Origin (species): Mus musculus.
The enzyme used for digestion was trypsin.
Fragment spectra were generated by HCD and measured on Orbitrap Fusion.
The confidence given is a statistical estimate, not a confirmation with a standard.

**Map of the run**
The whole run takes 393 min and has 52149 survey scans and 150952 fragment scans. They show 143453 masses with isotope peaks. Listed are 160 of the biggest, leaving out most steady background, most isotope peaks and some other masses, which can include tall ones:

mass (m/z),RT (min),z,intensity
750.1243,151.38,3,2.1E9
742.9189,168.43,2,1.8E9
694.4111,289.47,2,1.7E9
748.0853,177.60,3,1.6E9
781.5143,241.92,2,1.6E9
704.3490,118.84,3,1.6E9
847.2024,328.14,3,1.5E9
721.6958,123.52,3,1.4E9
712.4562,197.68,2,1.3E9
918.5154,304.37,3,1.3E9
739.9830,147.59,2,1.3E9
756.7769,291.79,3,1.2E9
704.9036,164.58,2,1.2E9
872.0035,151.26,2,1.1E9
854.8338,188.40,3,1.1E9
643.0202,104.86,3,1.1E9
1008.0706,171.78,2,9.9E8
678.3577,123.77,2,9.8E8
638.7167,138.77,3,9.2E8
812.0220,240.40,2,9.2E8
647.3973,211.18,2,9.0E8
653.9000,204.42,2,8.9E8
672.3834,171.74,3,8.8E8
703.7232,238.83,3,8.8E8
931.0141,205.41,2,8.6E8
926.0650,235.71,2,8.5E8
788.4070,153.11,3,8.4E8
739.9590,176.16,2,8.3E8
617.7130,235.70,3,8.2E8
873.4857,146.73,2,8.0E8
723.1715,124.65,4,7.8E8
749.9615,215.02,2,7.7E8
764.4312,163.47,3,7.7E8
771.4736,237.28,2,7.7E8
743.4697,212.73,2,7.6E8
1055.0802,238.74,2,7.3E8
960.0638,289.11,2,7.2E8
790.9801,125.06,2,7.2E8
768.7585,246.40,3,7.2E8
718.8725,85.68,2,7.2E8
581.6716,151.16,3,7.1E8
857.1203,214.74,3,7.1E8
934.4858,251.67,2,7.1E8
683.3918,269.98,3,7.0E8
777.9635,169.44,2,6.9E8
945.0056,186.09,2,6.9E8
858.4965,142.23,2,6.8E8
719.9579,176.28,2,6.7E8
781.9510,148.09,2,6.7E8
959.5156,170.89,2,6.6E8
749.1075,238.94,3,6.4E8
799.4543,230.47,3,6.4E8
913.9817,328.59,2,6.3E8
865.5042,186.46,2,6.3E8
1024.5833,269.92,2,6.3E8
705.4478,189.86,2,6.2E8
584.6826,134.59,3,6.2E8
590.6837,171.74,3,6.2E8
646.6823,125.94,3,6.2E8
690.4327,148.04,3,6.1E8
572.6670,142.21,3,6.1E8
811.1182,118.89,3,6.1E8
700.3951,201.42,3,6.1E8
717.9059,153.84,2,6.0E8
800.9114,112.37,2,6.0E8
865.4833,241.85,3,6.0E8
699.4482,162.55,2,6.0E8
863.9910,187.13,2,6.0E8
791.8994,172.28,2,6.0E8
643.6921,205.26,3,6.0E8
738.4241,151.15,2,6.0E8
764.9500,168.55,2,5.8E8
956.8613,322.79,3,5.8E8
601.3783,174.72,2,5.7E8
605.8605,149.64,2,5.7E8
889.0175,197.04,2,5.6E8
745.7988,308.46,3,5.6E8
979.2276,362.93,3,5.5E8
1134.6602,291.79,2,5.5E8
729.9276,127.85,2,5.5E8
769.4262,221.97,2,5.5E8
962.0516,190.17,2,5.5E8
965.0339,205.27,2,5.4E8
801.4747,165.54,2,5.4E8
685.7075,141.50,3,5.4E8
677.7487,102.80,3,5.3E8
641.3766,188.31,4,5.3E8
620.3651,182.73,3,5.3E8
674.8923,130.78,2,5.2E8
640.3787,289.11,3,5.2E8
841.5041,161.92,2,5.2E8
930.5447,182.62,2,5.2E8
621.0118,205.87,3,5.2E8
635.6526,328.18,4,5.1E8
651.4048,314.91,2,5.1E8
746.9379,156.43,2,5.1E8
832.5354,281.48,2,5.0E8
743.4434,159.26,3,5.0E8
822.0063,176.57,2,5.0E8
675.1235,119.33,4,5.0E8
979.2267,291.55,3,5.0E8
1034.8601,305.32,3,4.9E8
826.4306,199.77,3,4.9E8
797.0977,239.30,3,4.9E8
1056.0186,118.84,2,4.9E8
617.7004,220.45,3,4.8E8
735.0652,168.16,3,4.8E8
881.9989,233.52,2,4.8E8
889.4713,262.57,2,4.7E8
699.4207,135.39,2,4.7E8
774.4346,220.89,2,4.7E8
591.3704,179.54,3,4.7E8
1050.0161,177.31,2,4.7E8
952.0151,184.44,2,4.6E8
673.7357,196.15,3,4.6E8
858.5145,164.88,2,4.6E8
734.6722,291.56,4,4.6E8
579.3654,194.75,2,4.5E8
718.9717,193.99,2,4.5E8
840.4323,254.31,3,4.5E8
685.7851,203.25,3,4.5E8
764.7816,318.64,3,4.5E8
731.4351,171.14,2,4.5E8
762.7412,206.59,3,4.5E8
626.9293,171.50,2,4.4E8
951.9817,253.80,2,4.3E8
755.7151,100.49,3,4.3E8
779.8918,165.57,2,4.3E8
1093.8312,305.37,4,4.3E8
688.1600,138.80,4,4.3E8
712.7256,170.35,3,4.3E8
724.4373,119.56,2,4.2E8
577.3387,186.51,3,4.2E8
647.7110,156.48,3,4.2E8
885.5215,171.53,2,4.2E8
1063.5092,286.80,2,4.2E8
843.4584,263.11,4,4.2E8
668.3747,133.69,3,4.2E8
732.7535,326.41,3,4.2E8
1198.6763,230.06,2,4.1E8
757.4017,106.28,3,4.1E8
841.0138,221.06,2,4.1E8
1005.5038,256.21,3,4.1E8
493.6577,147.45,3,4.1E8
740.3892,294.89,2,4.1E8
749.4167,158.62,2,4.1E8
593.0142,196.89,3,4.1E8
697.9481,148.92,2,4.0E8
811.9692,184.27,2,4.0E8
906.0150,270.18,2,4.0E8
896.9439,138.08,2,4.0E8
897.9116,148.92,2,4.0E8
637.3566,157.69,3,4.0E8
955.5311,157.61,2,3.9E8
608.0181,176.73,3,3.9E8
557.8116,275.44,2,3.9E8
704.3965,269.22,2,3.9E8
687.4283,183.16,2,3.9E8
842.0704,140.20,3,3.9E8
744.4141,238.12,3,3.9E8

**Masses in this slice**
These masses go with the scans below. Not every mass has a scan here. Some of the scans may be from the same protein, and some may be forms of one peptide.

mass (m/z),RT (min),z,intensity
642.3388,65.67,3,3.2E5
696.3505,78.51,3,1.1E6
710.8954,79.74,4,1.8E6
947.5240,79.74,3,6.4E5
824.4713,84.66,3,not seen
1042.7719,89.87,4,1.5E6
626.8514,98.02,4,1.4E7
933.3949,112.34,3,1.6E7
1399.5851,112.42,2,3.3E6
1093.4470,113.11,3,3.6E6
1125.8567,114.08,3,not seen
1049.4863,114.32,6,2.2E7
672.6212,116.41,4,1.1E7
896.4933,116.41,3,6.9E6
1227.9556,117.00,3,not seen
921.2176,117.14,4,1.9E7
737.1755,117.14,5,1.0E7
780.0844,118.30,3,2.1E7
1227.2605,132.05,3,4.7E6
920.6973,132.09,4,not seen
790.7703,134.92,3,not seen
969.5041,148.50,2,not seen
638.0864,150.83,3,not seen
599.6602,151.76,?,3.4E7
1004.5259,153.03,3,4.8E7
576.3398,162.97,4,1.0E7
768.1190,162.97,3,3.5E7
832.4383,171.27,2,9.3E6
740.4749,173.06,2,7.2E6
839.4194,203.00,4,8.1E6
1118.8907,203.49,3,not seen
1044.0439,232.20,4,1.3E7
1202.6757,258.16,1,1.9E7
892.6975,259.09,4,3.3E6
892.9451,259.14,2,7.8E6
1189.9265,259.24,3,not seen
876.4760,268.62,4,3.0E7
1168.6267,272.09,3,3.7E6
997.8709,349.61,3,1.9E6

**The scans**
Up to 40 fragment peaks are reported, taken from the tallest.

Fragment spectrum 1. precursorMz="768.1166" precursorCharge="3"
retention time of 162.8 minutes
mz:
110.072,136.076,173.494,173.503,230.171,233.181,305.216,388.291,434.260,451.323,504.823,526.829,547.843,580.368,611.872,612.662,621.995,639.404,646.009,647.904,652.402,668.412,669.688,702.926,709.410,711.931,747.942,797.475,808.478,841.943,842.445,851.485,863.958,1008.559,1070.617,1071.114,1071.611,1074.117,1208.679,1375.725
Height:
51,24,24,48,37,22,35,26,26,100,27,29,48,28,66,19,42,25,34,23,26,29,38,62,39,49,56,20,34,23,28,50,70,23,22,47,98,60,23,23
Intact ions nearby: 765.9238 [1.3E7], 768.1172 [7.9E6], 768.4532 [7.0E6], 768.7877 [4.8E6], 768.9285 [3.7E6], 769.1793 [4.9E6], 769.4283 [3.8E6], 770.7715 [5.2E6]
Fragment matches: 305.22 = intact tag | 434.26 = b1 | 451.32 = y1 | 547.84 = b4²⁺ | 580.37 = y2 | 647.90 = b6²⁺ | 709.41 = y3 | 747.94 = b8²⁺ | 797.48 = b9²⁺ | 808.48 = y4 | 1008.56 = y6 | 1208.68 = y8
Potential peptides:
1. (+304.21)-EIK(+304.21)DSLAEVEEK(+304.21) [0.99]
Protein: Leucine-rich repeat flightless-interacting protein 1 (Lrrfip1, Q3UZ39)

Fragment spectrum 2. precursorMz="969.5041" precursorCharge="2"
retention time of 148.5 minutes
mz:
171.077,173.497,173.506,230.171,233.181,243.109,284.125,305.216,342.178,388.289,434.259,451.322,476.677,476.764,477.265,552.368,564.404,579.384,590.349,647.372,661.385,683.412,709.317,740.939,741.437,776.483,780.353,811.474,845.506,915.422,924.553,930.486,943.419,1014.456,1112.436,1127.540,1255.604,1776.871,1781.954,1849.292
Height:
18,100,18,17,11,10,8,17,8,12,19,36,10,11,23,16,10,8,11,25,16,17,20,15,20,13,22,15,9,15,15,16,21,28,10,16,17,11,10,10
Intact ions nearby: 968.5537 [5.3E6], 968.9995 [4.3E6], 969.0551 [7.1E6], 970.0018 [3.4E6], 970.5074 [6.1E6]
Fragment matches: 305.22 = intact tag | 451.32 = y1 | 552.37 = y2 | 683.41 = y3 | 709.32 = b3 | 780.35 = b4 | 811.47 = y4 | 915.42 = a5 | 924.55 = y5 | 943.42 = b5 | 1014.46 = b6 | 1127.54 = b7 | 1255.60 = b8
Potential peptides:
1. (+304.21)-DC(+57.02)EAYALQMTK(+304.21) [0.99]
Protein: Exosome RNA helicase MTR4 (Mtrex, Q9CZU3)

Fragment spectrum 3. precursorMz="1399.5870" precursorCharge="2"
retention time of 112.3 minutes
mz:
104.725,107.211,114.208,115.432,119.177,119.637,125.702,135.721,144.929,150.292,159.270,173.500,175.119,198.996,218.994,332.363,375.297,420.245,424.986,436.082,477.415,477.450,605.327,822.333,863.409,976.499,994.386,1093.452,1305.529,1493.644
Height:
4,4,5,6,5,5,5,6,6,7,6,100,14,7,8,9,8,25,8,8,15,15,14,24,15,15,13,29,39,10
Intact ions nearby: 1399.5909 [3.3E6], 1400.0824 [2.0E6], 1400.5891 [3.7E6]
Fragment matches: 175.12 = y1 | 420.25 = b1 | 605.33 = b3 | 822.33 = y6 | 863.41 = b5 | 976.50 = b6 | 994.39 = y8 | 1093.45 = y9 | 1305.53 = y11 | 1493.64 = b10
Potential peptides:
1. (+304.21)-DANEELNC(+57.02)QDPDVGDMEEEER [0.90]
Protein: Leucine-rich repeat flightless-interacting protein 1 (Lrrfip1, Q3UZ39)

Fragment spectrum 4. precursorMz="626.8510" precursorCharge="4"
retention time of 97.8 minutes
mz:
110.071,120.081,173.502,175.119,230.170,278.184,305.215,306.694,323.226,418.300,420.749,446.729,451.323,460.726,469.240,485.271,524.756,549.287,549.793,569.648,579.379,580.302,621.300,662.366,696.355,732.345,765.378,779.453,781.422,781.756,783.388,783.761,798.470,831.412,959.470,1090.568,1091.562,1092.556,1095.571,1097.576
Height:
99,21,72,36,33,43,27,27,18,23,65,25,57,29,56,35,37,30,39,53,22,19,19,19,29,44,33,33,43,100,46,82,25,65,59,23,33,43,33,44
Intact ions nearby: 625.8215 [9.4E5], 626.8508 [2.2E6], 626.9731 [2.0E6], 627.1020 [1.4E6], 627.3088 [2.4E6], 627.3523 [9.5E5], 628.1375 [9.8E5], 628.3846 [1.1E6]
Fragment matches: 120.08 = Imm-F | 305.22 = intact tag | 451.32 = y1 | 569.65 = b9³⁺ | 580.30 = b7²⁺ | 662.37 = b3 | 779.45 = y8²⁺ | 798.47 = y4
Potential peptides:
1. (+304.21)-EVEERPDK(+304.21)DFAEK(+304.21) [0.90]
Protein: Leucine-rich repeat flightless-interacting protein 1 (Lrrfip1, Q3UZ39)
Probable co-eluting peptide: (+304.21)-DEFSHQVQEWNR (3+), giving 175.12 = y1 | 549.29 = b2 | 696.36 = b3 | 732.35 = y5 | 783.39 = b4 | 831.41 = y6 | 959.47 = y7

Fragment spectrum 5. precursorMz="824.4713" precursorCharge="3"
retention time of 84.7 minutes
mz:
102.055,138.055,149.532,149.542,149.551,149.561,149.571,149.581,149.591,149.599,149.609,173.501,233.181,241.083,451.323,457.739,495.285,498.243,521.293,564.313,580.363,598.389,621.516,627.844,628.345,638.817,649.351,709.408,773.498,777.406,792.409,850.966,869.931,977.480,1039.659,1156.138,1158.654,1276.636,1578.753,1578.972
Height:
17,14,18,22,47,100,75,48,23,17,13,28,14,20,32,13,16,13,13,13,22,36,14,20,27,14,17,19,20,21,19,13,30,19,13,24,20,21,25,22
Fragment matches: 102.06 = Imm-E | 451.32 = y1 | 521.29 = b2 | 598.39 = y5²⁺ | 649.35 = b3 | 777.41 = b4 | 977.48 = b6 | 1276.64 = b9
Potential peptides:
1. (+304.21)-SEQQAEALDSPQK(+304.21)K(+304.21) [0.90]
Protein: Leucine-rich repeat flightless-interacting protein 1 (Lrrfip1, Q3UZ39)

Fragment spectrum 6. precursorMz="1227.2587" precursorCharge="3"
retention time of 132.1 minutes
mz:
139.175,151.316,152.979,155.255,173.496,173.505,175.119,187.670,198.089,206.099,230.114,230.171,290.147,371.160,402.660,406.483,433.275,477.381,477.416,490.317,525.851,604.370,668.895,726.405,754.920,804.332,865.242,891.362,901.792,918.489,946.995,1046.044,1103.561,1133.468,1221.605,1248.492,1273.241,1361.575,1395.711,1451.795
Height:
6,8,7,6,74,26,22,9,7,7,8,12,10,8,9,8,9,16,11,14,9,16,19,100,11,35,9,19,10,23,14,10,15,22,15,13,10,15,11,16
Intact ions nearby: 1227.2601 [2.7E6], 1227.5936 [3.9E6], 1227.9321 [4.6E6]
Fragment matches: 175.12 = y1 | 290.15 = y2 | 371.16 = int. DGPT | 433.28 = b1 | 490.32 = b3²⁺ | 604.37 = b5²⁺ | 668.90 = b6²⁺ | 726.41 = b7²⁺ | 754.92 = b8²⁺ | 804.33 = y6 | 891.36 = y7 | 918.49 = b11²⁺ | 947.00 = b12²⁺ | 1046.04 = b14²⁺ | 1103.56 = b15²⁺ | 1133.47 = y9 | 1248.49 = y10 | 1361.58 = y11 | 1451.80 = b7
Potential peptides:
1. (+304.21)-QNK(+304.21)VEEDGPTEGPTDILDQNSPQC(+57.02)EDR [0.99]
Protein: Leucine-rich repeat flightless-interacting protein 1 (Lrrfip1, Q3UZ39)

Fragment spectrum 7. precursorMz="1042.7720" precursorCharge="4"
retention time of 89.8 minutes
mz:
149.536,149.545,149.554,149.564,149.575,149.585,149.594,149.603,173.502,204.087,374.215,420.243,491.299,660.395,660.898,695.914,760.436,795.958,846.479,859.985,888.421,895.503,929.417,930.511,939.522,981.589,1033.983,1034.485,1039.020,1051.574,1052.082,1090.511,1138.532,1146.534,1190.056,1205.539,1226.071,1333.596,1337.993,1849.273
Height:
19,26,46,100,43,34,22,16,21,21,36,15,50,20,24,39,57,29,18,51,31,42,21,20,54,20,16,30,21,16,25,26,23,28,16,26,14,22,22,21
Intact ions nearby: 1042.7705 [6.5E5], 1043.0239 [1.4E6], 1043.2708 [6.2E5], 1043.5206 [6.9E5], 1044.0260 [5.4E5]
Fragment matches: 374.22 = y3 | 420.24 = b1 | 491.30 = b3²⁺ | 660.40 = b6²⁺ | 660.90 = b6²⁺ iso1 | 695.91 = b7²⁺ | 760.44 = b8²⁺ | 795.96 = b9²⁺ | 859.99 = b10²⁺ | 888.42 = y9 | 895.50 = b11²⁺ | 930.51 = b12-NH3²⁺ | 981.59 = b3 | 1033.98 = y20²⁺ | 1034.49 = y20²⁺ iso1 | 1051.57 = b15²⁺ | 1052.08 = b15²⁺ iso1 | 1090.51 = y11 | 1146.53 = y23²⁺ | 1190.06 = y24²⁺ | 1205.54 = y12 | 1333.60 = y13
Potential peptides:
1. (+304.21)-DEK(+304.21)PIQAEAQASPGAPINQSGHQDTTGPGSTDAQR [0.90]
Protein: Leucine-rich repeat flightless-interacting protein 1 (Lrrfip1, Q3UZ39)

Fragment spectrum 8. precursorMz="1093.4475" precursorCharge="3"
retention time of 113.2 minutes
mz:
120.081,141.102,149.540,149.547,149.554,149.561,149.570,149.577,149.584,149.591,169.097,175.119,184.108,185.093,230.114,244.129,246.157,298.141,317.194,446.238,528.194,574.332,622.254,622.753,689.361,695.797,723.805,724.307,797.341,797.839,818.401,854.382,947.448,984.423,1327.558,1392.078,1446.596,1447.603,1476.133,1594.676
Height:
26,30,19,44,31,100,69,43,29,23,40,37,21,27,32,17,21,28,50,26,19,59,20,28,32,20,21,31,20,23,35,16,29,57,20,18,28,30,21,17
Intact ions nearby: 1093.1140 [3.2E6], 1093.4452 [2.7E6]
Fragment matches: none
Potential peptides: no peptide assigned

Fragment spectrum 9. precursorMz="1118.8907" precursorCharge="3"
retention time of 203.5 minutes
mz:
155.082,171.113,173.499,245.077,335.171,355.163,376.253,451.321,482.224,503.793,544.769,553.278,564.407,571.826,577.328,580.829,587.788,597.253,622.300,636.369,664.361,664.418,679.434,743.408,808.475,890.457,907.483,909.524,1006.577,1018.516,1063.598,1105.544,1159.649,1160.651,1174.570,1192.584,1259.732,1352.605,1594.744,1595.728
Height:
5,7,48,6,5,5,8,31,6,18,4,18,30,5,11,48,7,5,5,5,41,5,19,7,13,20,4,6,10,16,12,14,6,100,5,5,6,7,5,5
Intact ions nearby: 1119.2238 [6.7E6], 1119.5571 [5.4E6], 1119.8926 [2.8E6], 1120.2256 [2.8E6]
Fragment matches: 155.08 = int. PG | 171.11 = int. GL | 245.08 = int. ED | 355.16 = int. PEQ | 376.25 = b1 | 451.32 = y1 | 482.22 = int. PGPTE | 503.79 = y6²⁺ | 564.41 = y2 | 571.83 = y8-H2O²⁺ | 577.33 = b3 | 580.83 = y8²⁺ | 597.25 = int. PGPTED | 636.37 = a4 | 664.36 = b4 | 679.43 = y3 | 743.41 = b5-H2O | 808.48 = y4 | 890.46 = b6 | 909.52 = y5 | 1006.58 = y6 | 1018.52 = b7 | 1063.60 = y7 | 1105.54 = b8 | 1160.65 = y8 | 1174.57 = b9-H2O | 1192.58 = b9 | 1352.61 = b10 | 1594.74 = b12
Potential peptides:
1. (+304.21)-ASNSPEQSSC(+57.02)LEGLDSEVPGPTEDLK(+304.21) [0.99]
Protein: Leucine-rich repeat flightless-interacting protein 1 (Lrrfip1, Q3UZ39)

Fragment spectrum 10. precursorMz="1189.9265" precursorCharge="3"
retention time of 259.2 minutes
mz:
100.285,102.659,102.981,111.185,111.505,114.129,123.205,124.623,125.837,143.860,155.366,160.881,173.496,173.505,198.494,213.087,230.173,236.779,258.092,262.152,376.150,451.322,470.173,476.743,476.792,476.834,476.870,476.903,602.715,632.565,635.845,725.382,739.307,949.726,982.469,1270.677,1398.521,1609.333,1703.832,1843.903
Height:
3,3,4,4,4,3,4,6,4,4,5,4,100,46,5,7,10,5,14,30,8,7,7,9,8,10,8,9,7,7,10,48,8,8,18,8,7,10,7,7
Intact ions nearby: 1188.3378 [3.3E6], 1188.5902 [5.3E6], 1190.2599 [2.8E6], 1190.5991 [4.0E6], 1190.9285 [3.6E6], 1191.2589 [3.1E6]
Fragment matches: 262.15 = y2 | 376.15 = int. PDY | 470.17 = int. PC(+57.02)PD | 635.85 = y8²⁺ | 725.38 = b4 | 739.31 = y6 | 982.47 = b6 | 1270.68 = y8
Potential peptides:
1. (+304.21)-GSFEPC(+57.02)PDYILGQTAEIDK(+304.21)VTC(+57.02)TDSR [0.60]
Protein: Leucine-rich repeat flightless-interacting protein 1 (Lrrfip1, Q3UZ39), if the peptide is right

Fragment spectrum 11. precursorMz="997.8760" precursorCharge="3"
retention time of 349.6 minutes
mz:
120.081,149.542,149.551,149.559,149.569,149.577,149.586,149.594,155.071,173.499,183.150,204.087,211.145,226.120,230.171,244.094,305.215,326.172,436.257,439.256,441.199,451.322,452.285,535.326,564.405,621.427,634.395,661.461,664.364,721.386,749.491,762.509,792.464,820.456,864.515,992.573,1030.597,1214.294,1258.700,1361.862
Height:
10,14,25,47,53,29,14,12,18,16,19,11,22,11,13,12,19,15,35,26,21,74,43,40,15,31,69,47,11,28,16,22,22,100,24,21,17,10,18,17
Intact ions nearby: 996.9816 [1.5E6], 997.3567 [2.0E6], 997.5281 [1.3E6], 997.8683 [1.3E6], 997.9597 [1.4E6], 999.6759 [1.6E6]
Fragment matches: 120.08 = Imm-F | 305.22 = intact tag | 326.17 = int. LDP | 439.26 = int. PLLD | 441.20 = int. DPID | 451.32 = y1 | 452.29 = b1 | 564.41 = y2 | 621.43 = y3 | 664.36 = b3 | 721.39 = b4 | 749.49 = y4 | 792.46 = a5 | 820.46 = b5 | 864.52 = y5 | 992.57 = y6 | 1030.60 = b7 | 1258.70 = b9
Potential peptides:
1. (+304.21)-FPDGVPLLDPIDDMGIQDQGLK(+304.21) [0.99]
Protein: Exosome RNA helicase MTR4 (Mtrex, Q9CZU3)

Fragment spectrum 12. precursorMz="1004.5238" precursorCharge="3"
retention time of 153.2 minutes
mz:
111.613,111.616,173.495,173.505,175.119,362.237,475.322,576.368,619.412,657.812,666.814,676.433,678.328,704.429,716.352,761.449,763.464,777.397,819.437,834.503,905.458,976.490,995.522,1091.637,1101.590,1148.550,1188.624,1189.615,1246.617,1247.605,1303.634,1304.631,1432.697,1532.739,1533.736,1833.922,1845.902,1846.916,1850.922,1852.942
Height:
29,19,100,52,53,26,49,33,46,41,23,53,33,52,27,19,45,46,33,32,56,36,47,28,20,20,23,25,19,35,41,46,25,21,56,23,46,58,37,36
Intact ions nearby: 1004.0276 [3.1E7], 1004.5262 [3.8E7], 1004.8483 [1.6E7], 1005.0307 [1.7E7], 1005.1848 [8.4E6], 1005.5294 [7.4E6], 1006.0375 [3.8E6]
Fragment matches: 619.41 = y3 | 676.43 = y4 | 678.33 = b3 | 763.46 = y5 | 777.40 = b4 | 834.50 = y6 | 905.46 = b5 | 976.49 = b6 | 1091.64 = y9 | 1148.55 = b8
Potential peptides:
1. (+304.21)-EDEVQAGDTTVEDQVGTVASGPAK(+304.21) [0.90]
Protein: Leucine-rich repeat flightless-interacting protein 1 (Lrrfip1, Q3UZ39)
Probable co-eluting peptide: (+304.21)-GITQGPNESPSAFLER (2+), giving 175.12 = y1 | 475.32 = b2 | 576.37 = b3 | 704.43 = b4 | 761.45 = b5 | 819.44 = y7 | 1101.59 = b8 | 1188.62 = b9 | 1246.62 = y11 | 1303.63 = y12 | 1532.74 = y14

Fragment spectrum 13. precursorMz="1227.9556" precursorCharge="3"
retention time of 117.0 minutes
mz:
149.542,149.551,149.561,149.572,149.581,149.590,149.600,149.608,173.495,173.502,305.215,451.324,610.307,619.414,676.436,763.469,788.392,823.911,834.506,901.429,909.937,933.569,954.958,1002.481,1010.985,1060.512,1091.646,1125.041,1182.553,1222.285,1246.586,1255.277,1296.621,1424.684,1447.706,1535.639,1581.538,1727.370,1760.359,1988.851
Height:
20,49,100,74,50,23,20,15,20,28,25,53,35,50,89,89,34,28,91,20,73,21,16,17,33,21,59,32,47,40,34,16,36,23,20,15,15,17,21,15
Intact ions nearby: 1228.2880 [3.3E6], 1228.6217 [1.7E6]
Relative to scan 12, the neutral mass is about 670.30 Da heavier. The peaks in common include that scan's y3, y4, y5, y6 and y9. Moved by the same mass: that scan's b4 to 1447.71 (b11 here).
Fragment matches: 305.22 = intact tag | 451.32 = y1 | 610.31 = b9²⁺ | 619.41 = y3 | 676.44 = y4 | 763.47 = y5 | 788.39 = b12²⁺ | 823.91 = b13²⁺ | 834.51 = y6 | 901.43 = b15-NH3²⁺ | 909.94 = b15²⁺ | 933.57 = y7 | 1010.99 = b17²⁺ | 1060.51 = b18²⁺ | 1091.65 = y9 | 1125.04 = b19²⁺ | 1182.55 = b20²⁺ | 1222.29 = precursor-NH3³⁺ | 1246.59 = b21²⁺ | 1424.68 = b25²⁺ | 1447.71 = b11
Potential peptides:
1. (+304.21)-GTGGNQREDEVQAGDTTVEDQVGTVASGPAK(+304.21) [0.99]
Protein: Leucine-rich repeat flightless-interacting protein 1 (Lrrfip1, Q3UZ39)

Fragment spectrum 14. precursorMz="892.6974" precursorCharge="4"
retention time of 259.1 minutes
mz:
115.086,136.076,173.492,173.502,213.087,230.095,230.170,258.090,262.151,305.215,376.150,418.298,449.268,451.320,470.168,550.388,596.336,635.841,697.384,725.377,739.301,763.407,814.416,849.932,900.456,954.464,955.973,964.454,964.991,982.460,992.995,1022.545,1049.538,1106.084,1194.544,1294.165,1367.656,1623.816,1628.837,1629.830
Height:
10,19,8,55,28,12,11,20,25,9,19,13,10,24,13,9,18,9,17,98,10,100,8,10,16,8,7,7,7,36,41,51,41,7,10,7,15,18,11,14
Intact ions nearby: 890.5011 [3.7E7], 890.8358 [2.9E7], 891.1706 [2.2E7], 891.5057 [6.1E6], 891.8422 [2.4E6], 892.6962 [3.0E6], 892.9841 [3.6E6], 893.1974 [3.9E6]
Fragment matches: 136.08 = Imm-Y | 213.09 = int. PD | 230.10 = int. PC(+57.02)-CO | 258.09 = int. PC(+57.02) | 262.15 = y2 | 305.22 = intact tag | 376.15 = int. PDY | 449.27 = b2 | 470.17 = int. PC(+57.02)PD | 596.34 = b3 | 635.84 = y8²⁺ | 697.38 = a4 | 725.38 = b4 | 739.30 = y6 | 814.42 = y11²⁺ | 849.93 = y12²⁺ | 900.46 = y13²⁺ | 954.46 = a6 | 955.97 = y14-NH3²⁺ | 964.45 = b6-H2O | 982.46 = b6 | 993.00 = y15²⁺ | 1049.54 = y16²⁺ | 1106.08 = y17²⁺ | 1194.54 = b8
Potential peptides:
1. (+304.21)-GSFEPC(+57.02)PDYILGQTAEIDK(+304.21)VTC(+57.02)TDSR [0.99]
Protein: Leucine-rich repeat flightless-interacting protein 1 (Lrrfip1, Q3UZ39)

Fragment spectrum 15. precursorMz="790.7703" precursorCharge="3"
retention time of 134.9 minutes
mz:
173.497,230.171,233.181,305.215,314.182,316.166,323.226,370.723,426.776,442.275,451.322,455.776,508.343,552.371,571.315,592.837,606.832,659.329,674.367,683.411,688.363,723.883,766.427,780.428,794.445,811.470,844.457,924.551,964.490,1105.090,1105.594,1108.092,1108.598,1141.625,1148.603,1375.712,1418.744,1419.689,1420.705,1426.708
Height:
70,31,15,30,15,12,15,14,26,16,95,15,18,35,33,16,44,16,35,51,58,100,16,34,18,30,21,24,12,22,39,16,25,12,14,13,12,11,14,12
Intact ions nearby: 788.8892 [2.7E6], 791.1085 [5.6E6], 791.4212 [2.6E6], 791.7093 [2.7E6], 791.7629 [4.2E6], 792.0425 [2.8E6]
Compared with scan 2, this peptide measures about 432.30 Da heavier. Shared peaks include scan 2's y1, y2, y3, y4 and y5. Moved by the same mass: scan 2's b3 to 1141.63 (b4 here), b5 to 1375.71 (b6 here).
Fragment matches: 305.22 = intact tag | 426.78 = b2²⁺ | 451.32 = y1 | 552.37 = y2 | 571.32 = b4²⁺ | 606.83 = b5²⁺ | 683.41 = y3 | 688.36 = b6²⁺ | 723.88 = b7²⁺ | 780.43 = b8²⁺ | 794.45 = y4-NH3 | 811.47 = y4 | 844.46 = b9²⁺ | 924.55 = y5 | 1141.63 = b4 | 1375.71 = b6
Potential peptides:
1. (+304.21)-K(+304.21)DC(+57.02)EAYALQMTK(+304.21) [0.99]
Protein: Exosome RNA helicase MTR4 (Mtrex, Q9CZU3)

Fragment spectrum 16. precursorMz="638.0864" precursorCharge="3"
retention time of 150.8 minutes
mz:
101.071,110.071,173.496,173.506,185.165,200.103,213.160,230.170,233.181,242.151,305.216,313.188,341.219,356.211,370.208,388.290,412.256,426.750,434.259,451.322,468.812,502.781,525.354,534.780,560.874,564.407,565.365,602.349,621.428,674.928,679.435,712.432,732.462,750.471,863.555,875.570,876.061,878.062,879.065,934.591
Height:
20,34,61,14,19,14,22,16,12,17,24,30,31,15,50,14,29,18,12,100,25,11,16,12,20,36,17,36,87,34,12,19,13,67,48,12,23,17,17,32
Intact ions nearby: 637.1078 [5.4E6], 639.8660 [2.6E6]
Fragment matches: 101.07 = Imm-Q | 305.22 = intact tag | 313.19 = int. AQI | 451.32 = y1 | 468.81 = b3²⁺ | 525.35 = b4²⁺ | 560.87 = b5²⁺ | 564.41 = y2 | 674.93 = b7²⁺ | 679.44 = y3 | 863.56 = y5
Potential peptides:
1. (+304.21)-K(+304.21)AQIALDIK(+304.21) [0.99]
Protein: Exosome RNA helicase MTR4 (Mtrex, Q9CZU3)

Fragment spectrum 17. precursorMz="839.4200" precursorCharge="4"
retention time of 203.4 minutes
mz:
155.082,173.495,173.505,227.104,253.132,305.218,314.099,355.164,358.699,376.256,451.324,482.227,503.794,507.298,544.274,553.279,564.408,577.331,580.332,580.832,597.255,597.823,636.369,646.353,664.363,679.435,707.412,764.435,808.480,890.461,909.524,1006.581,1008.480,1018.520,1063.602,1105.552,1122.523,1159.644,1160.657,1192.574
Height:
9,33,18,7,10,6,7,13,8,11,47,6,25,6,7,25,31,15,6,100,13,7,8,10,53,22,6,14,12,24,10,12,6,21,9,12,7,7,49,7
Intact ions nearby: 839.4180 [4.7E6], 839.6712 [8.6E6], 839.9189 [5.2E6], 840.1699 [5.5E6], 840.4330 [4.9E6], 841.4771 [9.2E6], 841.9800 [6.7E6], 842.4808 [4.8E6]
The same neutral mass as scan 9, at another charge and at about the same time. The peaks in common include that scan's y3, y4, y5, y6, y6²⁺, y7, y8 and y8²⁺.
Fragment matches: 155.08 = int. PG | 227.10 = int. PE | 305.22 = intact tag | 355.16 = int. PEQ | 376.26 = b1 | 451.32 = y1 | 482.23 = int. PGPTE | 503.79 = y6²⁺ | 564.41 = y2 | 577.33 = b3 | 580.83 = y8²⁺ | 597.26 = int. PGPTED | 636.37 = a4 | 646.35 = b4-H2O | 664.36 = b4 | 679.44 = y3 | 808.48 = y4 | 890.46 = b6 | 909.52 = y5 | 1006.58 = y6 | 1018.52 = b7 | 1063.60 = y7 | 1105.55 = b8 | 1160.66 = y8
Potential peptides:
1. (+304.21)-ASNSPEQSSC(+57.02)LEGLDSEVPGPTEDLK(+304.21) [0.99]
Protein: Leucine-rich repeat flightless-interacting protein 1 (Lrrfip1, Q3UZ39)
Probable co-eluting peptide: (+304.21)-AMLSGPGQFAENETNEVNFR (3+), giving 507.30 = b2 | 707.41 = b4 | 764.44 = b5 | 1008.48 = y8 | 1122.52 = y9

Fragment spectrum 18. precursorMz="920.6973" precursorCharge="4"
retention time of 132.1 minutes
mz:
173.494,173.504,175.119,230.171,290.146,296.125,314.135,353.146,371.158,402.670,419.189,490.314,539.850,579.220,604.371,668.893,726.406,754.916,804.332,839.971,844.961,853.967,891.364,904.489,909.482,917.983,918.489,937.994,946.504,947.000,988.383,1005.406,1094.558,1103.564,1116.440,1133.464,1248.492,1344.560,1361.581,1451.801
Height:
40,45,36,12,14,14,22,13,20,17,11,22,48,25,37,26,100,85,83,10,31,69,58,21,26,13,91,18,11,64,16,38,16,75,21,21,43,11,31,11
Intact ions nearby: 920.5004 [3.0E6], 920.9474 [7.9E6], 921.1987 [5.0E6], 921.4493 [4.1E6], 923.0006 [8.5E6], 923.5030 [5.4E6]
The same neutral mass as scan 6, in a different charge state and at about the same time. The peaks in common include scan 6's b15²⁺, y1, y2, y6, y7, y9, y10 and y11.
Fragment matches: 175.12 = y1 | 290.15 = y2 | 296.13 = int. PTD-H2O | 314.14 = int. PTD | 371.16 = int. DGPT | 402.67 = y6²⁺ | 419.19 = y3 | 490.31 = b3²⁺ | 539.85 = b4²⁺ | 579.22 = y4 | 604.37 = b5²⁺ | 668.89 = b6²⁺ | 726.41 = b7²⁺ | 754.92 = b8²⁺ | 804.33 = y6 | 844.96 = b10-H2O²⁺ | 853.97 = b10²⁺ | 891.36 = y7 | 909.48 = b11-H2O²⁺ | 918.49 = b11²⁺ | 937.99 = b12-H2O²⁺ | 947.00 = b12²⁺ | 988.38 = y8-NH3 | 1005.41 = y8 | 1094.56 = b15-H2O²⁺ | 1103.56 = b15²⁺ | 1116.44 = y9-NH3 | 1133.46 = y9 | 1248.49 = y10 | 1344.56 = y11-NH3 | 1361.58 = y11 | 1451.80 = b7
Potential peptides:
1. (+304.21)-QNK(+304.21)VEEDGPTEGPTDILDQNSPQC(+57.02)EDR [0.99]
Protein: Leucine-rich repeat flightless-interacting protein 1 (Lrrfip1, Q3UZ39)

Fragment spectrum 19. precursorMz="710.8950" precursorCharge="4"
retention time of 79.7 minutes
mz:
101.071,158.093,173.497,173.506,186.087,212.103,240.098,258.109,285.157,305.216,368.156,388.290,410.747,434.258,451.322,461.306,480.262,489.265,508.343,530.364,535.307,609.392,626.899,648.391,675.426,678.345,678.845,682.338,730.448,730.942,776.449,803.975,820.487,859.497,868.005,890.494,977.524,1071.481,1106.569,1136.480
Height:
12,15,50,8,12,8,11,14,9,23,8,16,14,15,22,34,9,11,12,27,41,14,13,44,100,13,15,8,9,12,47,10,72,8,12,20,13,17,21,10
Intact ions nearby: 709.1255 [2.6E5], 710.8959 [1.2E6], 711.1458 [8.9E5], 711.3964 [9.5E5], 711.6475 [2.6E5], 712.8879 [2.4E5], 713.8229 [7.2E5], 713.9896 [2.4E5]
Fragment matches: 101.07 = Imm-Q | 212.10 = int. PN | 240.10 = int. EQ-H2O | 258.11 = int. EQ | 305.22 = intact tag | 410.75 = y5²⁺ | 434.26 = b1 | 451.32 = y1 | 508.34 = y2 | 530.36 = int. PK(+304.21) | 535.31 = b2 | 609.39 = y3 | 626.90 = y6²⁺ | 648.39 = b3 | 675.43 = y7²⁺ | 730.45 = y8-H2O²⁺ | 730.94 = y8-NH3²⁺ | 776.45 = b4 | 803.98 = y9²⁺ | 820.49 = y5 | 859.50 = y10-NH3²⁺ | 868.01 = y10²⁺ | 890.49 = b5 | 977.52 = b6 | 1106.57 = b7
Potential peptides:
1. (+304.21)-ETLQNSEQEQPK(+304.21)PNTGK(+304.21) [0.99]
Protein: Leucine-rich repeat flightless-interacting protein 1 (Lrrfip1, Q3UZ39)

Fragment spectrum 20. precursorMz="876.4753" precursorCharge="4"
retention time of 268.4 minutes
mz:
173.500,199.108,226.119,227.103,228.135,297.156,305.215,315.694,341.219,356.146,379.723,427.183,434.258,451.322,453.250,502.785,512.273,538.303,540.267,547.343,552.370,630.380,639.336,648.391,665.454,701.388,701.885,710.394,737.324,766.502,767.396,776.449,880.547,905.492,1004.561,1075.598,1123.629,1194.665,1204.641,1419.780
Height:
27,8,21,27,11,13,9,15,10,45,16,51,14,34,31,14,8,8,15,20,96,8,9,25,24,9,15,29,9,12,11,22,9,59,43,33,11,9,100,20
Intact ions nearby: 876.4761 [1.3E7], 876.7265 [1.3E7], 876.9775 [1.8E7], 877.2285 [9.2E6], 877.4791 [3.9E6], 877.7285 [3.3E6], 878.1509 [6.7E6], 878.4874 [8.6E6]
Fragment matches: 199.11 = int. EP-CO | 226.12 = int. PQ | 227.10 = int. EP | 228.14 = int. VQ | 297.16 = int. PQA | 305.22 = intact tag | 341.22 = int. IVQ | 356.15 = int. EPE | 427.18 = int. AEPE | 434.26 = b1 | 451.32 = y1 | 540.27 = int. PEEAI | 547.34 = b2 | 552.37 = y2 | 630.38 = b3-H2O | 639.34 = int. PEEAIV | 648.39 = b3 | 665.45 = y3 | 701.39 = y11-H2O²⁺ | 701.89 = y11-NH3²⁺ | 710.39 = y11²⁺ | 766.50 = y4 | 776.45 = b4 | 880.55 = y5 | 905.49 = b5 | 1004.56 = b6 | 1075.60 = b7 | 1123.63 = y8 | 1194.67 = y9 | 1204.64 = b8 | 1419.78 = y11
Potential peptides:
1. (+304.21)-ELTQEVAEPEEAIVQIPQAGGENTITK(+304.21) [0.99]
Protein: Leucine-rich repeat flightless-interacting protein 1 (Lrrfip1, Q3UZ39)

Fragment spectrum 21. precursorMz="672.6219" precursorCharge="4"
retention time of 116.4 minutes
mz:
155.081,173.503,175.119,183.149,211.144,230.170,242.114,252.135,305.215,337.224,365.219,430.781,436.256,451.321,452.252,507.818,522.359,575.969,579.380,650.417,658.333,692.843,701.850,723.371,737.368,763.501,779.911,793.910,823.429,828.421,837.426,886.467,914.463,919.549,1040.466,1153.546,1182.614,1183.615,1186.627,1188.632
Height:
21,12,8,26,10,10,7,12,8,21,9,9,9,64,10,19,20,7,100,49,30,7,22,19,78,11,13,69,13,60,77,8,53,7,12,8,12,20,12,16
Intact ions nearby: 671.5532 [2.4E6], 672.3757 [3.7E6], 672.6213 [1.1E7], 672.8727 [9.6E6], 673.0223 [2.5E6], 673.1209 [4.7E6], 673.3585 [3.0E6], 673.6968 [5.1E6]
Fragment matches: 155.08 = int. PG | 183.15 = int. PL-CO | 211.14 = int. PL | 242.11 = int. SPG | 252.14 = int. PGP | 305.22 = intact tag | 365.22 = int. PGPL | 430.78 = y6²⁺ | 436.26 = int. PGPLA | 451.32 = y1 | 452.25 = b5²⁺ | 507.82 = y8²⁺ | 522.36 = y2 | 579.38 = y3 | 650.42 = y4 | 658.33 = b9²⁺ | 692.84 = b10-H2O²⁺ | 701.85 = b10²⁺ | 737.37 = b11²⁺ | 763.50 = y5 | 793.91 = b12²⁺ | 828.42 = b13-H2O²⁺ | 837.43 = b13²⁺ | 886.47 = b5-NH3 | 914.46 = b15²⁺ | 1182.61 = b8-H2O | 1183.62 = b8-NH3
Potential peptides:
1. (+304.21)-AENQRPAEDSALSPGPLAGAK(+304.21) [0.99]
Protein: Leucine-rich repeat flightless-interacting protein 1 (Lrrfip1, Q3UZ39)

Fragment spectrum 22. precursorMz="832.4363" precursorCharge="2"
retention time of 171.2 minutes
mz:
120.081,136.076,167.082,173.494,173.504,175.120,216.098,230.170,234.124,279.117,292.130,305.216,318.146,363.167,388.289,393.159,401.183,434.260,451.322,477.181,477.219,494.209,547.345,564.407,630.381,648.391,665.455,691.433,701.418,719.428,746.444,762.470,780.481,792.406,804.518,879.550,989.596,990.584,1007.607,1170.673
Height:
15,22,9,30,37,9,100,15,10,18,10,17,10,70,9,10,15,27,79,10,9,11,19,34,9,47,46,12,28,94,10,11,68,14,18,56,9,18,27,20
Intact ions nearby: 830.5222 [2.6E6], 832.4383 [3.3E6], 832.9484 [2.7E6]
Fragment matches: 120.08 = Imm-F | 136.08 = Imm-Y | 216.10 = b2 | 279.12 = int. FM | 292.13 = int. YQ | 305.22 = intact tag | 363.17 = b3 | 393.16 = int. NFM | 451.32 = y1 | 477.18 = b4-NH3 | 494.21 = b4 | 564.41 = y2 | 665.46 = y3 | 762.47 = y4-H2O | 780.48 = y4 | 879.55 = y5 | 989.60 = y6-H2O | 990.58 = y6-NH3 | 1007.61 = y6 | 1170.67 = y7
Potential peptides:
1. TNFMYQVDTLK(+304.21) [0.99]
Protein: Leucine-rich repeat flightless-interacting protein 1 (Lrrfip1, Q3UZ39)

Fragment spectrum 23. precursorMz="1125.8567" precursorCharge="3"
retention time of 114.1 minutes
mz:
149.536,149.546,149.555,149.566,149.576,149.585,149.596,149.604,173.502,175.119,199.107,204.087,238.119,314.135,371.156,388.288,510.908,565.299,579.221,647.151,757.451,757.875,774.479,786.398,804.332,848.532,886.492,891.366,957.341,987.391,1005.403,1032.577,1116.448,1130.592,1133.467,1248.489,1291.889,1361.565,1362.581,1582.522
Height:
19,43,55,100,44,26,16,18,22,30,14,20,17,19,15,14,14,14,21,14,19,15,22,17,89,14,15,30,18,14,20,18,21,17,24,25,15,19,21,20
Against scan 6, this peptide measures about 304.21 Da lighter. Recurring here: scan 6's y1, y6, y7, y9, y10 and y11.
Fragment matches: 175.12 = y1 | 199.11 = int. PT | 314.14 = int. PTD | 371.16 = int. DGPT | 565.30 = b7-H2O²⁺ | 579.22 = y4 | 757.45 = b4-NH3 | 757.88 = b11-NH3²⁺ | 774.48 = b4 | 804.33 = y6 | 886.49 = b5-NH3 | 891.37 = y7 | 987.39 = y8-H2O | 1005.40 = y8 | 1032.58 = b6 | 1116.45 = y9-NH3 | 1133.47 = y9 | 1248.49 = y10 | 1361.57 = y11
Potential peptides:
1. QNK(+304.21)VEEDGPTEGPTDILDQNSPQC(+57.02)EDR [0.90]
Protein: Leucine-rich repeat flightless-interacting protein 1 (Lrrfip1, Q3UZ39)

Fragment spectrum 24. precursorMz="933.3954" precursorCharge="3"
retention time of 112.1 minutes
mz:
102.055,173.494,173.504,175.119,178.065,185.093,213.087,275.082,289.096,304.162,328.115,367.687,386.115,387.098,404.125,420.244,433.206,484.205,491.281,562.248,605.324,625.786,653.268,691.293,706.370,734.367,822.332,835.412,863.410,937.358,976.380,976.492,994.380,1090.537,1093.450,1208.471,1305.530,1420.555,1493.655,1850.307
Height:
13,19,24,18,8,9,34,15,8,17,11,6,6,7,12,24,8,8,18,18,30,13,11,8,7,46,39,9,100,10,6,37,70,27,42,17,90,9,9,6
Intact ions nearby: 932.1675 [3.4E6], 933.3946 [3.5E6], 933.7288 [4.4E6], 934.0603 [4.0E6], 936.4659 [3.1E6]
Same neutral mass as scan 3, at another charge and at about the same time. Recurring here: scan 3's b5, b6, b10, y1, y6, y8, y9 and y11.
Fragment matches: 102.06 = Imm-E | 175.12 = y1 | 185.09 = int. DP-CO | 213.09 = int. DP | 275.08 = int. NC(+57.02) | 289.10 = int. C(+57.02)Q | 304.16 = y2 | 328.12 = int. DPD | 404.13 = int. C(+57.02)QD | 420.24 = b1 | 433.21 = y3 | 484.21 = int. PDVGD | 491.28 = b2 | 562.25 = y4 | 605.32 = b3 | 653.27 = y11²⁺ | 691.29 = y5 | 706.37 = a4 | 734.37 = b4 | 822.33 = y6 | 835.41 = a5 | 863.41 = b5 | 937.36 = y7 | 976.49 = b6 | 994.38 = y8 | 1090.54 = b7 | 1093.45 = y9 | 1208.47 = y10 | 1305.53 = y11 | 1420.56 = y12 | 1493.66 = b10
Potential peptides:
1. (+304.21)-DANEELNC(+57.02)QDPDVGDMEEEER [0.99]
Protein: Leucine-rich repeat flightless-interacting protein 1 (Lrrfip1, Q3UZ39)

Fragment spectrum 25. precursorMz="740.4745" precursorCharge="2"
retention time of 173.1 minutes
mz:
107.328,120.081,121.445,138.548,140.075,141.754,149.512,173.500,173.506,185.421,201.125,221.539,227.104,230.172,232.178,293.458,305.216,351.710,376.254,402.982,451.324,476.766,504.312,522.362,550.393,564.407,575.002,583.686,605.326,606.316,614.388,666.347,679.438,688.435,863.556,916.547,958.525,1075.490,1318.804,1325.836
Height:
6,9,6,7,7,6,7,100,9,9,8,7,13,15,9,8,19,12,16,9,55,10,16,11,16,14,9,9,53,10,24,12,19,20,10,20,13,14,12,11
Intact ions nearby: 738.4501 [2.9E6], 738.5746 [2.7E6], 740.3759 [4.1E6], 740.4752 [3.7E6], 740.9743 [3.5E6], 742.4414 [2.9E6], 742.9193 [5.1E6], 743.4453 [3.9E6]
Against scan 16, this peptide measures about 432.30 Da lighter. Recurring here: scan 16's y1, y2, y3 and y5.
Fragment matches: 305.22 = intact tag | 376.25 = b1 | 451.32 = y1 | 504.31 = b2 | 564.41 = y2 | 679.44 = y3 | 688.44 = b4 | 863.56 = y5 | 916.55 = b6
Potential peptides:
1. (+304.21)-AQIALDIK(+304.21) [0.99]
Protein: Exosome RNA helicase MTR4 (Mtrex, Q9CZU3)

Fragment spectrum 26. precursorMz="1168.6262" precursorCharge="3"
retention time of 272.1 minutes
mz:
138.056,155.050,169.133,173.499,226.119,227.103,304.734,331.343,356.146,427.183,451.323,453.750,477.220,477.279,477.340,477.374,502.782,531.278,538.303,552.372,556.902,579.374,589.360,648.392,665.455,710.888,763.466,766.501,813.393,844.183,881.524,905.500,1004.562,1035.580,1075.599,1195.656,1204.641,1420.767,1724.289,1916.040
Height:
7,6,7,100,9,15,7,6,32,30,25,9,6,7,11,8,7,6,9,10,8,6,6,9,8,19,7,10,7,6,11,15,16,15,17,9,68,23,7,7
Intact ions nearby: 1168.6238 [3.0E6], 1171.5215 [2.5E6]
Relative to scan 20, the neutral mass is about 0.98 Da heavier. Recurring here: scan 20's b5, b6, b7, b8, y1, y2, y3 and y4. Shifted by that mass, divided by the ion's charge: that scan's y5 to 881.52, y9 to 1195.66, y11 to 1420.77, y11²⁺ to 710.89.
Fragment matches: 226.12 = int. PQ | 227.10 = int. EP | 356.15 = int. EPE | 427.18 = int. AEPE | 451.32 = y1 | 552.37 = y2 | 648.39 = b3 | 665.46 = y3 | 710.89 = y11²⁺ | 766.50 = y4 | 881.52 = y5 | 905.50 = b5 | 1004.56 = b6 | 1075.60 = b7 | 1195.66 = y9 | 1204.64 = b8 | 1420.77 = y11
Potential peptides:
1. (+304.21)-ELTQEVAEPEEAIVQIPQAGGEN(+0.98)TITK(+304.21) [0.90]
Protein: Leucine-rich repeat flightless-interacting protein 1 (Lrrfip1, Q3UZ39)

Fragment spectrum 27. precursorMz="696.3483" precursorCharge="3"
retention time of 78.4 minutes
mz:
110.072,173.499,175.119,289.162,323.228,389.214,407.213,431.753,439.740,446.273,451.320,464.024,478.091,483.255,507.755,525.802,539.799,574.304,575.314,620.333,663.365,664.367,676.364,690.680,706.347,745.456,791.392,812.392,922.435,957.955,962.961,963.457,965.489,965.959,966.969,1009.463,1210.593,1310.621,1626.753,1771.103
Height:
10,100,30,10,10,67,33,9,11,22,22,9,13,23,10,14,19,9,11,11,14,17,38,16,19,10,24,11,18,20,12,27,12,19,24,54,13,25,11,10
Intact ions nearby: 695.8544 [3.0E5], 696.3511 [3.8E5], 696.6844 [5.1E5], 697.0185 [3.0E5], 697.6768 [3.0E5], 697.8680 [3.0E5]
Fragment matches: 175.12 = y1 | 389.21 = b5²⁺ | 439.74 = b6²⁺ | 446.27 = y4 | 483.26 = b7²⁺ | 539.80 = b8²⁺ | 574.30 = b9-H2O²⁺ | 575.31 = y5 | 676.36 = y6 | 690.68 = precursor-NH3³⁺ | 706.35 = b11²⁺ | 791.39 = y7 | 812.39 = b13-H2O²⁺ | 922.44 = y8 | 965.49 = b7 | 1009.46 = y9 | 1310.62 = y12
Potential peptides:
1. (+304.21)-RGSGDTSISMDTEASIR [0.99]
Protein: Leucine-rich repeat flightless-interacting protein 1 (Lrrfip1, Q3UZ39)

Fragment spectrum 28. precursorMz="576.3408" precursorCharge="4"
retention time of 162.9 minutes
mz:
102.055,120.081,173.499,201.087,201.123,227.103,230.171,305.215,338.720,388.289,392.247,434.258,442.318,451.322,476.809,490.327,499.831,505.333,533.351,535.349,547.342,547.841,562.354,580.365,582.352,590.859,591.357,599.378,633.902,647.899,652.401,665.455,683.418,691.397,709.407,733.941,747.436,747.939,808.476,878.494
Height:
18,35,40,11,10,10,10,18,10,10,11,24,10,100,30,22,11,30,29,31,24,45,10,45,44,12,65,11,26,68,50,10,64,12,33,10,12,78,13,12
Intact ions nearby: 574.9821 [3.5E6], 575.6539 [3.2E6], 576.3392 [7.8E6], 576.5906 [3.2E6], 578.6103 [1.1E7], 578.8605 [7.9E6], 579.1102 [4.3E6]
Same neutral mass as scan 1, in a different charge state and at about the same time. The peaks in common include that scan's b1, b4²⁺, b6²⁺, b8²⁺, y1, y2, y3 and y4.
Fragment matches: 102.06 = Imm-E | 201.09 = int. AE | 201.12 = int. SL | 305.22 = intact tag | 434.26 = b1 | 451.32 = y1 | 490.33 = b3²⁺ | 547.34 = b2 | 547.84 = b4²⁺ | 562.35 = y2-H2O | 580.37 = y2 | 582.35 = b5-H2O²⁺ | 591.36 = b5²⁺ | 647.90 = b6²⁺ | 683.42 = b7²⁺ | 691.40 = y3-H2O | 709.41 = y3 | 747.94 = b8²⁺ | 808.48 = y4
Potential peptides:
1. (+304.21)-EIK(+304.21)DSLAEVEEK(+304.21) [0.99]
Protein: Leucine-rich repeat flightless-interacting protein 1 (Lrrfip1, Q3UZ39)

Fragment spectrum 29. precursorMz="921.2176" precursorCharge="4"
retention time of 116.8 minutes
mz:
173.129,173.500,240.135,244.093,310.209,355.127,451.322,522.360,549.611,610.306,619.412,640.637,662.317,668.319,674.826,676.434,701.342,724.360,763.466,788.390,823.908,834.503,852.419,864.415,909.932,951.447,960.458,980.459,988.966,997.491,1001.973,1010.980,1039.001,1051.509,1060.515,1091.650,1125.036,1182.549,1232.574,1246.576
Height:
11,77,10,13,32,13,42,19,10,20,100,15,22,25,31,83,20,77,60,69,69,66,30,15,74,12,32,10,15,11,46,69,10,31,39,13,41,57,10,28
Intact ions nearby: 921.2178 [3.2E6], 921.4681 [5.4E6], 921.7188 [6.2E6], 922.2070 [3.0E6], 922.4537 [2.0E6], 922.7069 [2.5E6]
Same neutral mass as scan 13, at another charge and at about the same time. Shared peaks include scan 13's b20²⁺, b21²⁺, y1, y3, y4, y5, y6 and y9.
Fragment matches: 244.09 = int. DQ | 310.21 = y3²⁺ | 451.32 = y1 | 522.36 = y2 | 610.31 = b9²⁺ | 619.41 = y3 | 674.83 = b10²⁺ | 676.43 = y4 | 724.36 = b11²⁺ | 763.47 = y5 | 788.39 = b12²⁺ | 823.91 = b13²⁺ | 834.50 = y6 | 852.42 = b14²⁺ | 909.93 = b15²⁺ | 951.45 = b16-H2O²⁺ | 960.46 = b16²⁺ | 1001.97 = b17-H2O²⁺ | 1010.98 = b17²⁺ | 1051.51 = b18-H2O²⁺ | 1060.52 = b18²⁺ | 1091.65 = y9 | 1125.04 = b19²⁺ | 1182.55 = b20²⁺ | 1246.58 = b21²⁺
Potential peptides:
1. (+304.21)-GTGGNQREDEVQAGDTTVEDQVGTVASGPAK(+304.21) [0.99]
Protein: Leucine-rich repeat flightless-interacting protein 1 (Lrrfip1, Q3UZ39)

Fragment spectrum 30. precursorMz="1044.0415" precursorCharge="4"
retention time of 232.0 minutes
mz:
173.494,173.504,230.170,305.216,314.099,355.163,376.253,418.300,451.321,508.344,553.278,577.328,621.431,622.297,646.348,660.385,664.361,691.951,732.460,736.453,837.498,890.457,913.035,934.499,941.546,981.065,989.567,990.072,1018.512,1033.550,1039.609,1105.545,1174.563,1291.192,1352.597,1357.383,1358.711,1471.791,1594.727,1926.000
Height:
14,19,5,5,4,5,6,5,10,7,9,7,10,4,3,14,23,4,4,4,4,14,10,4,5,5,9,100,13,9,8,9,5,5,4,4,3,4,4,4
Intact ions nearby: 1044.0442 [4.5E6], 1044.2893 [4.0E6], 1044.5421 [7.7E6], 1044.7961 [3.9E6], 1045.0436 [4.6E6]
Relative to scan 17, the neutral mass is about 818.49 Da heavier. Shared peaks include scan 17's b1, b3, b4, b6, b7, b8 and y1. Shifted by that mass, divided by the ion's charge: that scan's y6²⁺ to 913.04 (y11²⁺ here), y8²⁺ to 990.07 (y13²⁺ here).
Fragment matches: 305.22 = intact tag | 355.16 = int. PEQ | 376.25 = b1 | 451.32 = y1 | 508.34 = y2 | 577.33 = b3 | 621.43 = y3 | 646.35 = b4-H2O | 660.39 = y13³⁺ | 664.36 = b4 | 691.95 = y7²⁺ | 736.45 = y4 | 837.50 = y5 | 890.46 = b6 | 913.04 = y11²⁺ | 941.55 = y12²⁺ | 981.07 = y13-H2O²⁺ | 990.07 = y13²⁺ | 1018.51 = b7 | 1039.61 = y14²⁺ | 1105.55 = b8 | 1174.56 = b9-H2O | 1352.60 = b10 | 1594.73 = b12
Potential peptides:
1. (+304.21)-ASNSPEQSSC(+57.02)LEGLDSEVPGPTEDLK(+304.21)TDLGK(+304.21) [0.99]
Protein: Leucine-rich repeat flightless-interacting protein 1 (Lrrfip1, Q3UZ39)

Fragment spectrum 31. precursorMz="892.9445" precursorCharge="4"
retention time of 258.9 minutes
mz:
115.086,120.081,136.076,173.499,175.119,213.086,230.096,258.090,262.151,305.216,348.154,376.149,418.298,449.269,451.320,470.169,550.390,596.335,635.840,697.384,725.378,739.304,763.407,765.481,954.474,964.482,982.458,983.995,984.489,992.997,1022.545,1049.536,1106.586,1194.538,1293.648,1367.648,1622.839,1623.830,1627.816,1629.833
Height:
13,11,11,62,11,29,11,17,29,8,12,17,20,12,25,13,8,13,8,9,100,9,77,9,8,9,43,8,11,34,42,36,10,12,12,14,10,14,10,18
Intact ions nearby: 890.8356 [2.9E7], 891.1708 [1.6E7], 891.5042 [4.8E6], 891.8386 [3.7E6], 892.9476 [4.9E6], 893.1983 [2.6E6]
Fragment matches: 120.08 = Imm-F | 136.08 = Imm-Y | 175.12 = y1 | 213.09 = int. PD | 230.10 = int. PC(+57.02)-CO | 258.09 = int. PC(+57.02) | 262.15 = y2 | 305.22 = intact tag | 376.15 = int. PDY | 449.27 = b2 | 470.17 = int. PC(+57.02)PD | 596.34 = b3 | 635.84 = y8²⁺ | 697.38 = a4 | 725.38 = b4 | 739.30 = y6 | 964.48 = y14²⁺ | 982.46 = b6 | 984.00 = y15-H2O²⁺ | 984.49 = y15-NH3²⁺ | 993.00 = y15²⁺ | 1049.54 = y16²⁺ | 1194.54 = b8 | 1293.65 = y20²⁺ | 1627.82 = y11
Potential peptides:
1. (+304.21)-GSFEPC(+57.02)PDYILGQTAEIDK(+304.21)VTC(+57.02)TDSR picked at isotope +1 [0.99]
Protein: Leucine-rich repeat flightless-interacting protein 1 (Lrrfip1, Q3UZ39)

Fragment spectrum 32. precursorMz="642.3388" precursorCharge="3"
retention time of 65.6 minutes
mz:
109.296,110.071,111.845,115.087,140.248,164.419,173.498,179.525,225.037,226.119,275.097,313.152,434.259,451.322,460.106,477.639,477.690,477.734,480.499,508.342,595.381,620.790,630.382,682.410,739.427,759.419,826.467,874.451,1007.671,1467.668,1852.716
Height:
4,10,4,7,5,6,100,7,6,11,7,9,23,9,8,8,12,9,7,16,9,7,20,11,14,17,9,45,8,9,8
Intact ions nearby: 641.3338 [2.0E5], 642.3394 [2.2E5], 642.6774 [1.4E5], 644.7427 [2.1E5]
Fragment matches: 226.12 = int. PQ | 313.15 = int. PQS | 434.26 = b1 | 451.32 = y1 | 508.34 = y2 | 595.38 = y3 | 630.38 = b3 | 682.41 = y4 | 739.43 = y5 | 759.42 = b4 | 826.47 = y6 | 874.45 = b5
Potential peptides:
1. (+304.21)-EPVEDPQSGSSGK(+304.21) [0.90]
Protein: Leucine-rich repeat flightless-interacting protein 1 (Lrrfip1, Q3UZ39)

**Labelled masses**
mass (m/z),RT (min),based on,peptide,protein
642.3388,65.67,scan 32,(+304.21)-EPVEDPQSGSSGK(+304.21),Lrrfip1
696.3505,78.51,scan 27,(+304.21)-RGSGDTSISMDTEASIR,Lrrfip1
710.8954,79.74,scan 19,(+304.21)-ETLQNSEQEQPK(+304.21)PNTGK(+304.21),Lrrfip1
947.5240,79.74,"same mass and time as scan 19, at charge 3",(+304.21)-ETLQNSEQEQPK(+304.21)PNTGK(+304.21),Lrrfip1
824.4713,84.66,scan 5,(+304.21)-SEQQAEALDSPQK(+304.21)K(+304.21),Lrrfip1
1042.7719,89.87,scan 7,(+304.21)-DEK(+304.21)PIQAEAQASPGAPINQSGHQDTTGPGSTDAQR,Lrrfip1
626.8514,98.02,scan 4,(+304.21)-EVEERPDK(+304.21)DFAEK(+304.21),Lrrfip1
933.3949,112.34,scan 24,(+304.21)-DANEELNC(+57.02)QDPDVGDMEEEER,Lrrfip1
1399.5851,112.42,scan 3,(+304.21)-DANEELNC(+57.02)QDPDVGDMEEEER,Lrrfip1
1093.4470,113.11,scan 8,unlabelled,-
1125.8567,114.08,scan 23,QNK(+304.21)VEEDGPTEGPTDILDQNSPQC(+57.02)EDR,Lrrfip1
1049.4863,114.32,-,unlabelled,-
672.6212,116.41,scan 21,(+304.21)-AENQRPAEDSALSPGPLAGAK(+304.21),Lrrfip1
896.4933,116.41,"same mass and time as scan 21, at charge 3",(+304.21)-AENQRPAEDSALSPGPLAGAK(+304.21),Lrrfip1
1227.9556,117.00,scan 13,(+304.21)-GTGGNQREDEVQAGDTTVEDQVGTVASGPAK(+304.21),Lrrfip1
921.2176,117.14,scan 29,(+304.21)-GTGGNQREDEVQAGDTTVEDQVGTVASGPAK(+304.21),Lrrfip1
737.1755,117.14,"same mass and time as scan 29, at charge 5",(+304.21)-GTGGNQREDEVQAGDTTVEDQVGTVASGPAK(+304.21),Lrrfip1
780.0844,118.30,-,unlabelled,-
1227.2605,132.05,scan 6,(+304.21)-QNK(+304.21)VEEDGPTEGPTDILDQNSPQC(+57.02)EDR,Lrrfip1
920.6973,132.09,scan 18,(+304.21)-QNK(+304.21)VEEDGPTEGPTDILDQNSPQC(+57.02)EDR,Lrrfip1
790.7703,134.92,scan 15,(+304.21)-K(+304.21)DC(+57.02)EAYALQMTK(+304.21),Mtrex
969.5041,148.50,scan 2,(+304.21)-DC(+57.02)EAYALQMTK(+304.21),Mtrex
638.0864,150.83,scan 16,(+304.21)-K(+304.21)AQIALDIK(+304.21),Mtrex
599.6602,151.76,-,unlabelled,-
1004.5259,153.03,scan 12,(+304.21)-EDEVQAGDTTVEDQVGTVASGPAK(+304.21),Lrrfip1
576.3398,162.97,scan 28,(+304.21)-EIK(+304.21)DSLAEVEEK(+304.21),Lrrfip1
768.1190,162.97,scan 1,(+304.21)-EIK(+304.21)DSLAEVEEK(+304.21),Lrrfip1
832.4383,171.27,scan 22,TNFMYQVDTLK(+304.21),Lrrfip1
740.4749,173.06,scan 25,(+304.21)-AQIALDIK(+304.21),Mtrex
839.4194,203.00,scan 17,(+304.21)-ASNSPEQSSC(+57.02)LEGLDSEVPGPTEDLK(+304.21),Lrrfip1
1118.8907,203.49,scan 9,(+304.21)-ASNSPEQSSC(+57.02)LEGLDSEVPGPTEDLK(+304.21),Lrrfip1
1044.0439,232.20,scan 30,(+304.21)-ASNSPEQSSC(+57.02)LEGLDSEVPGPTEDLK(+304.21)TDLGK(+304.21),Lrrfip1
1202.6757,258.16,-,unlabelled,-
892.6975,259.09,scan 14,(+304.21)-GSFEPC(+57.02)PDYILGQTAEIDK(+304.21)VTC(+57.02)TDSR,Lrrfip1
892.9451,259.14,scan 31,(+304.21)-GSFEPC(+57.02)PDYILGQTAEIDK(+304.21)VTC(+57.02)TDSR picked at isotope +1,Lrrfip1
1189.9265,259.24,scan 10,(+304.21)-GSFEPC(+57.02)PDYILGQTAEIDK(+304.21)VTC(+57.02)TDSR (uncertain),"Lrrfip1, if the peptide is right"
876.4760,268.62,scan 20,(+304.21)-ELTQEVAEPEEAIVQIPQAGGENTITK(+304.21),Lrrfip1
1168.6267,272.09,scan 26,(+304.21)-ELTQEVAEPEEAIVQIPQAGGEN(+0.98)TITK(+304.21),Lrrfip1
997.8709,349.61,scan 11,(+304.21)-FPDGVPLLDPIDDMGIQDQGLK(+304.21),Mtrex

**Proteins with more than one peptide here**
- Scans 1, 3, 4, 5, 6, 7, 9, 12, 13, 14, 17, 18, 19, 20, 21, 22, 23, 24, 26, 27, 28, 29, 30, 31 and 32: 17 peptides of Leucine-rich repeat flightless-interacting protein 1 (Lrrfip1, Q3UZ39). These scans cover residues 51-63, 86-114, 130-140, 260-276, 290-310, 345-432, 456-482, 490-524, 538-551, 573-593 and 616-655 of its 729 residues. Scan 10 may belong here too.
- Scans 2, 11, 15, 16 and 25: 5 peptides of Exosome RNA helicase MTR4 (Mtrex, Q9CZU3). These scans cover residues 395-406, 768-789 and 823-831 of its 1040 residues.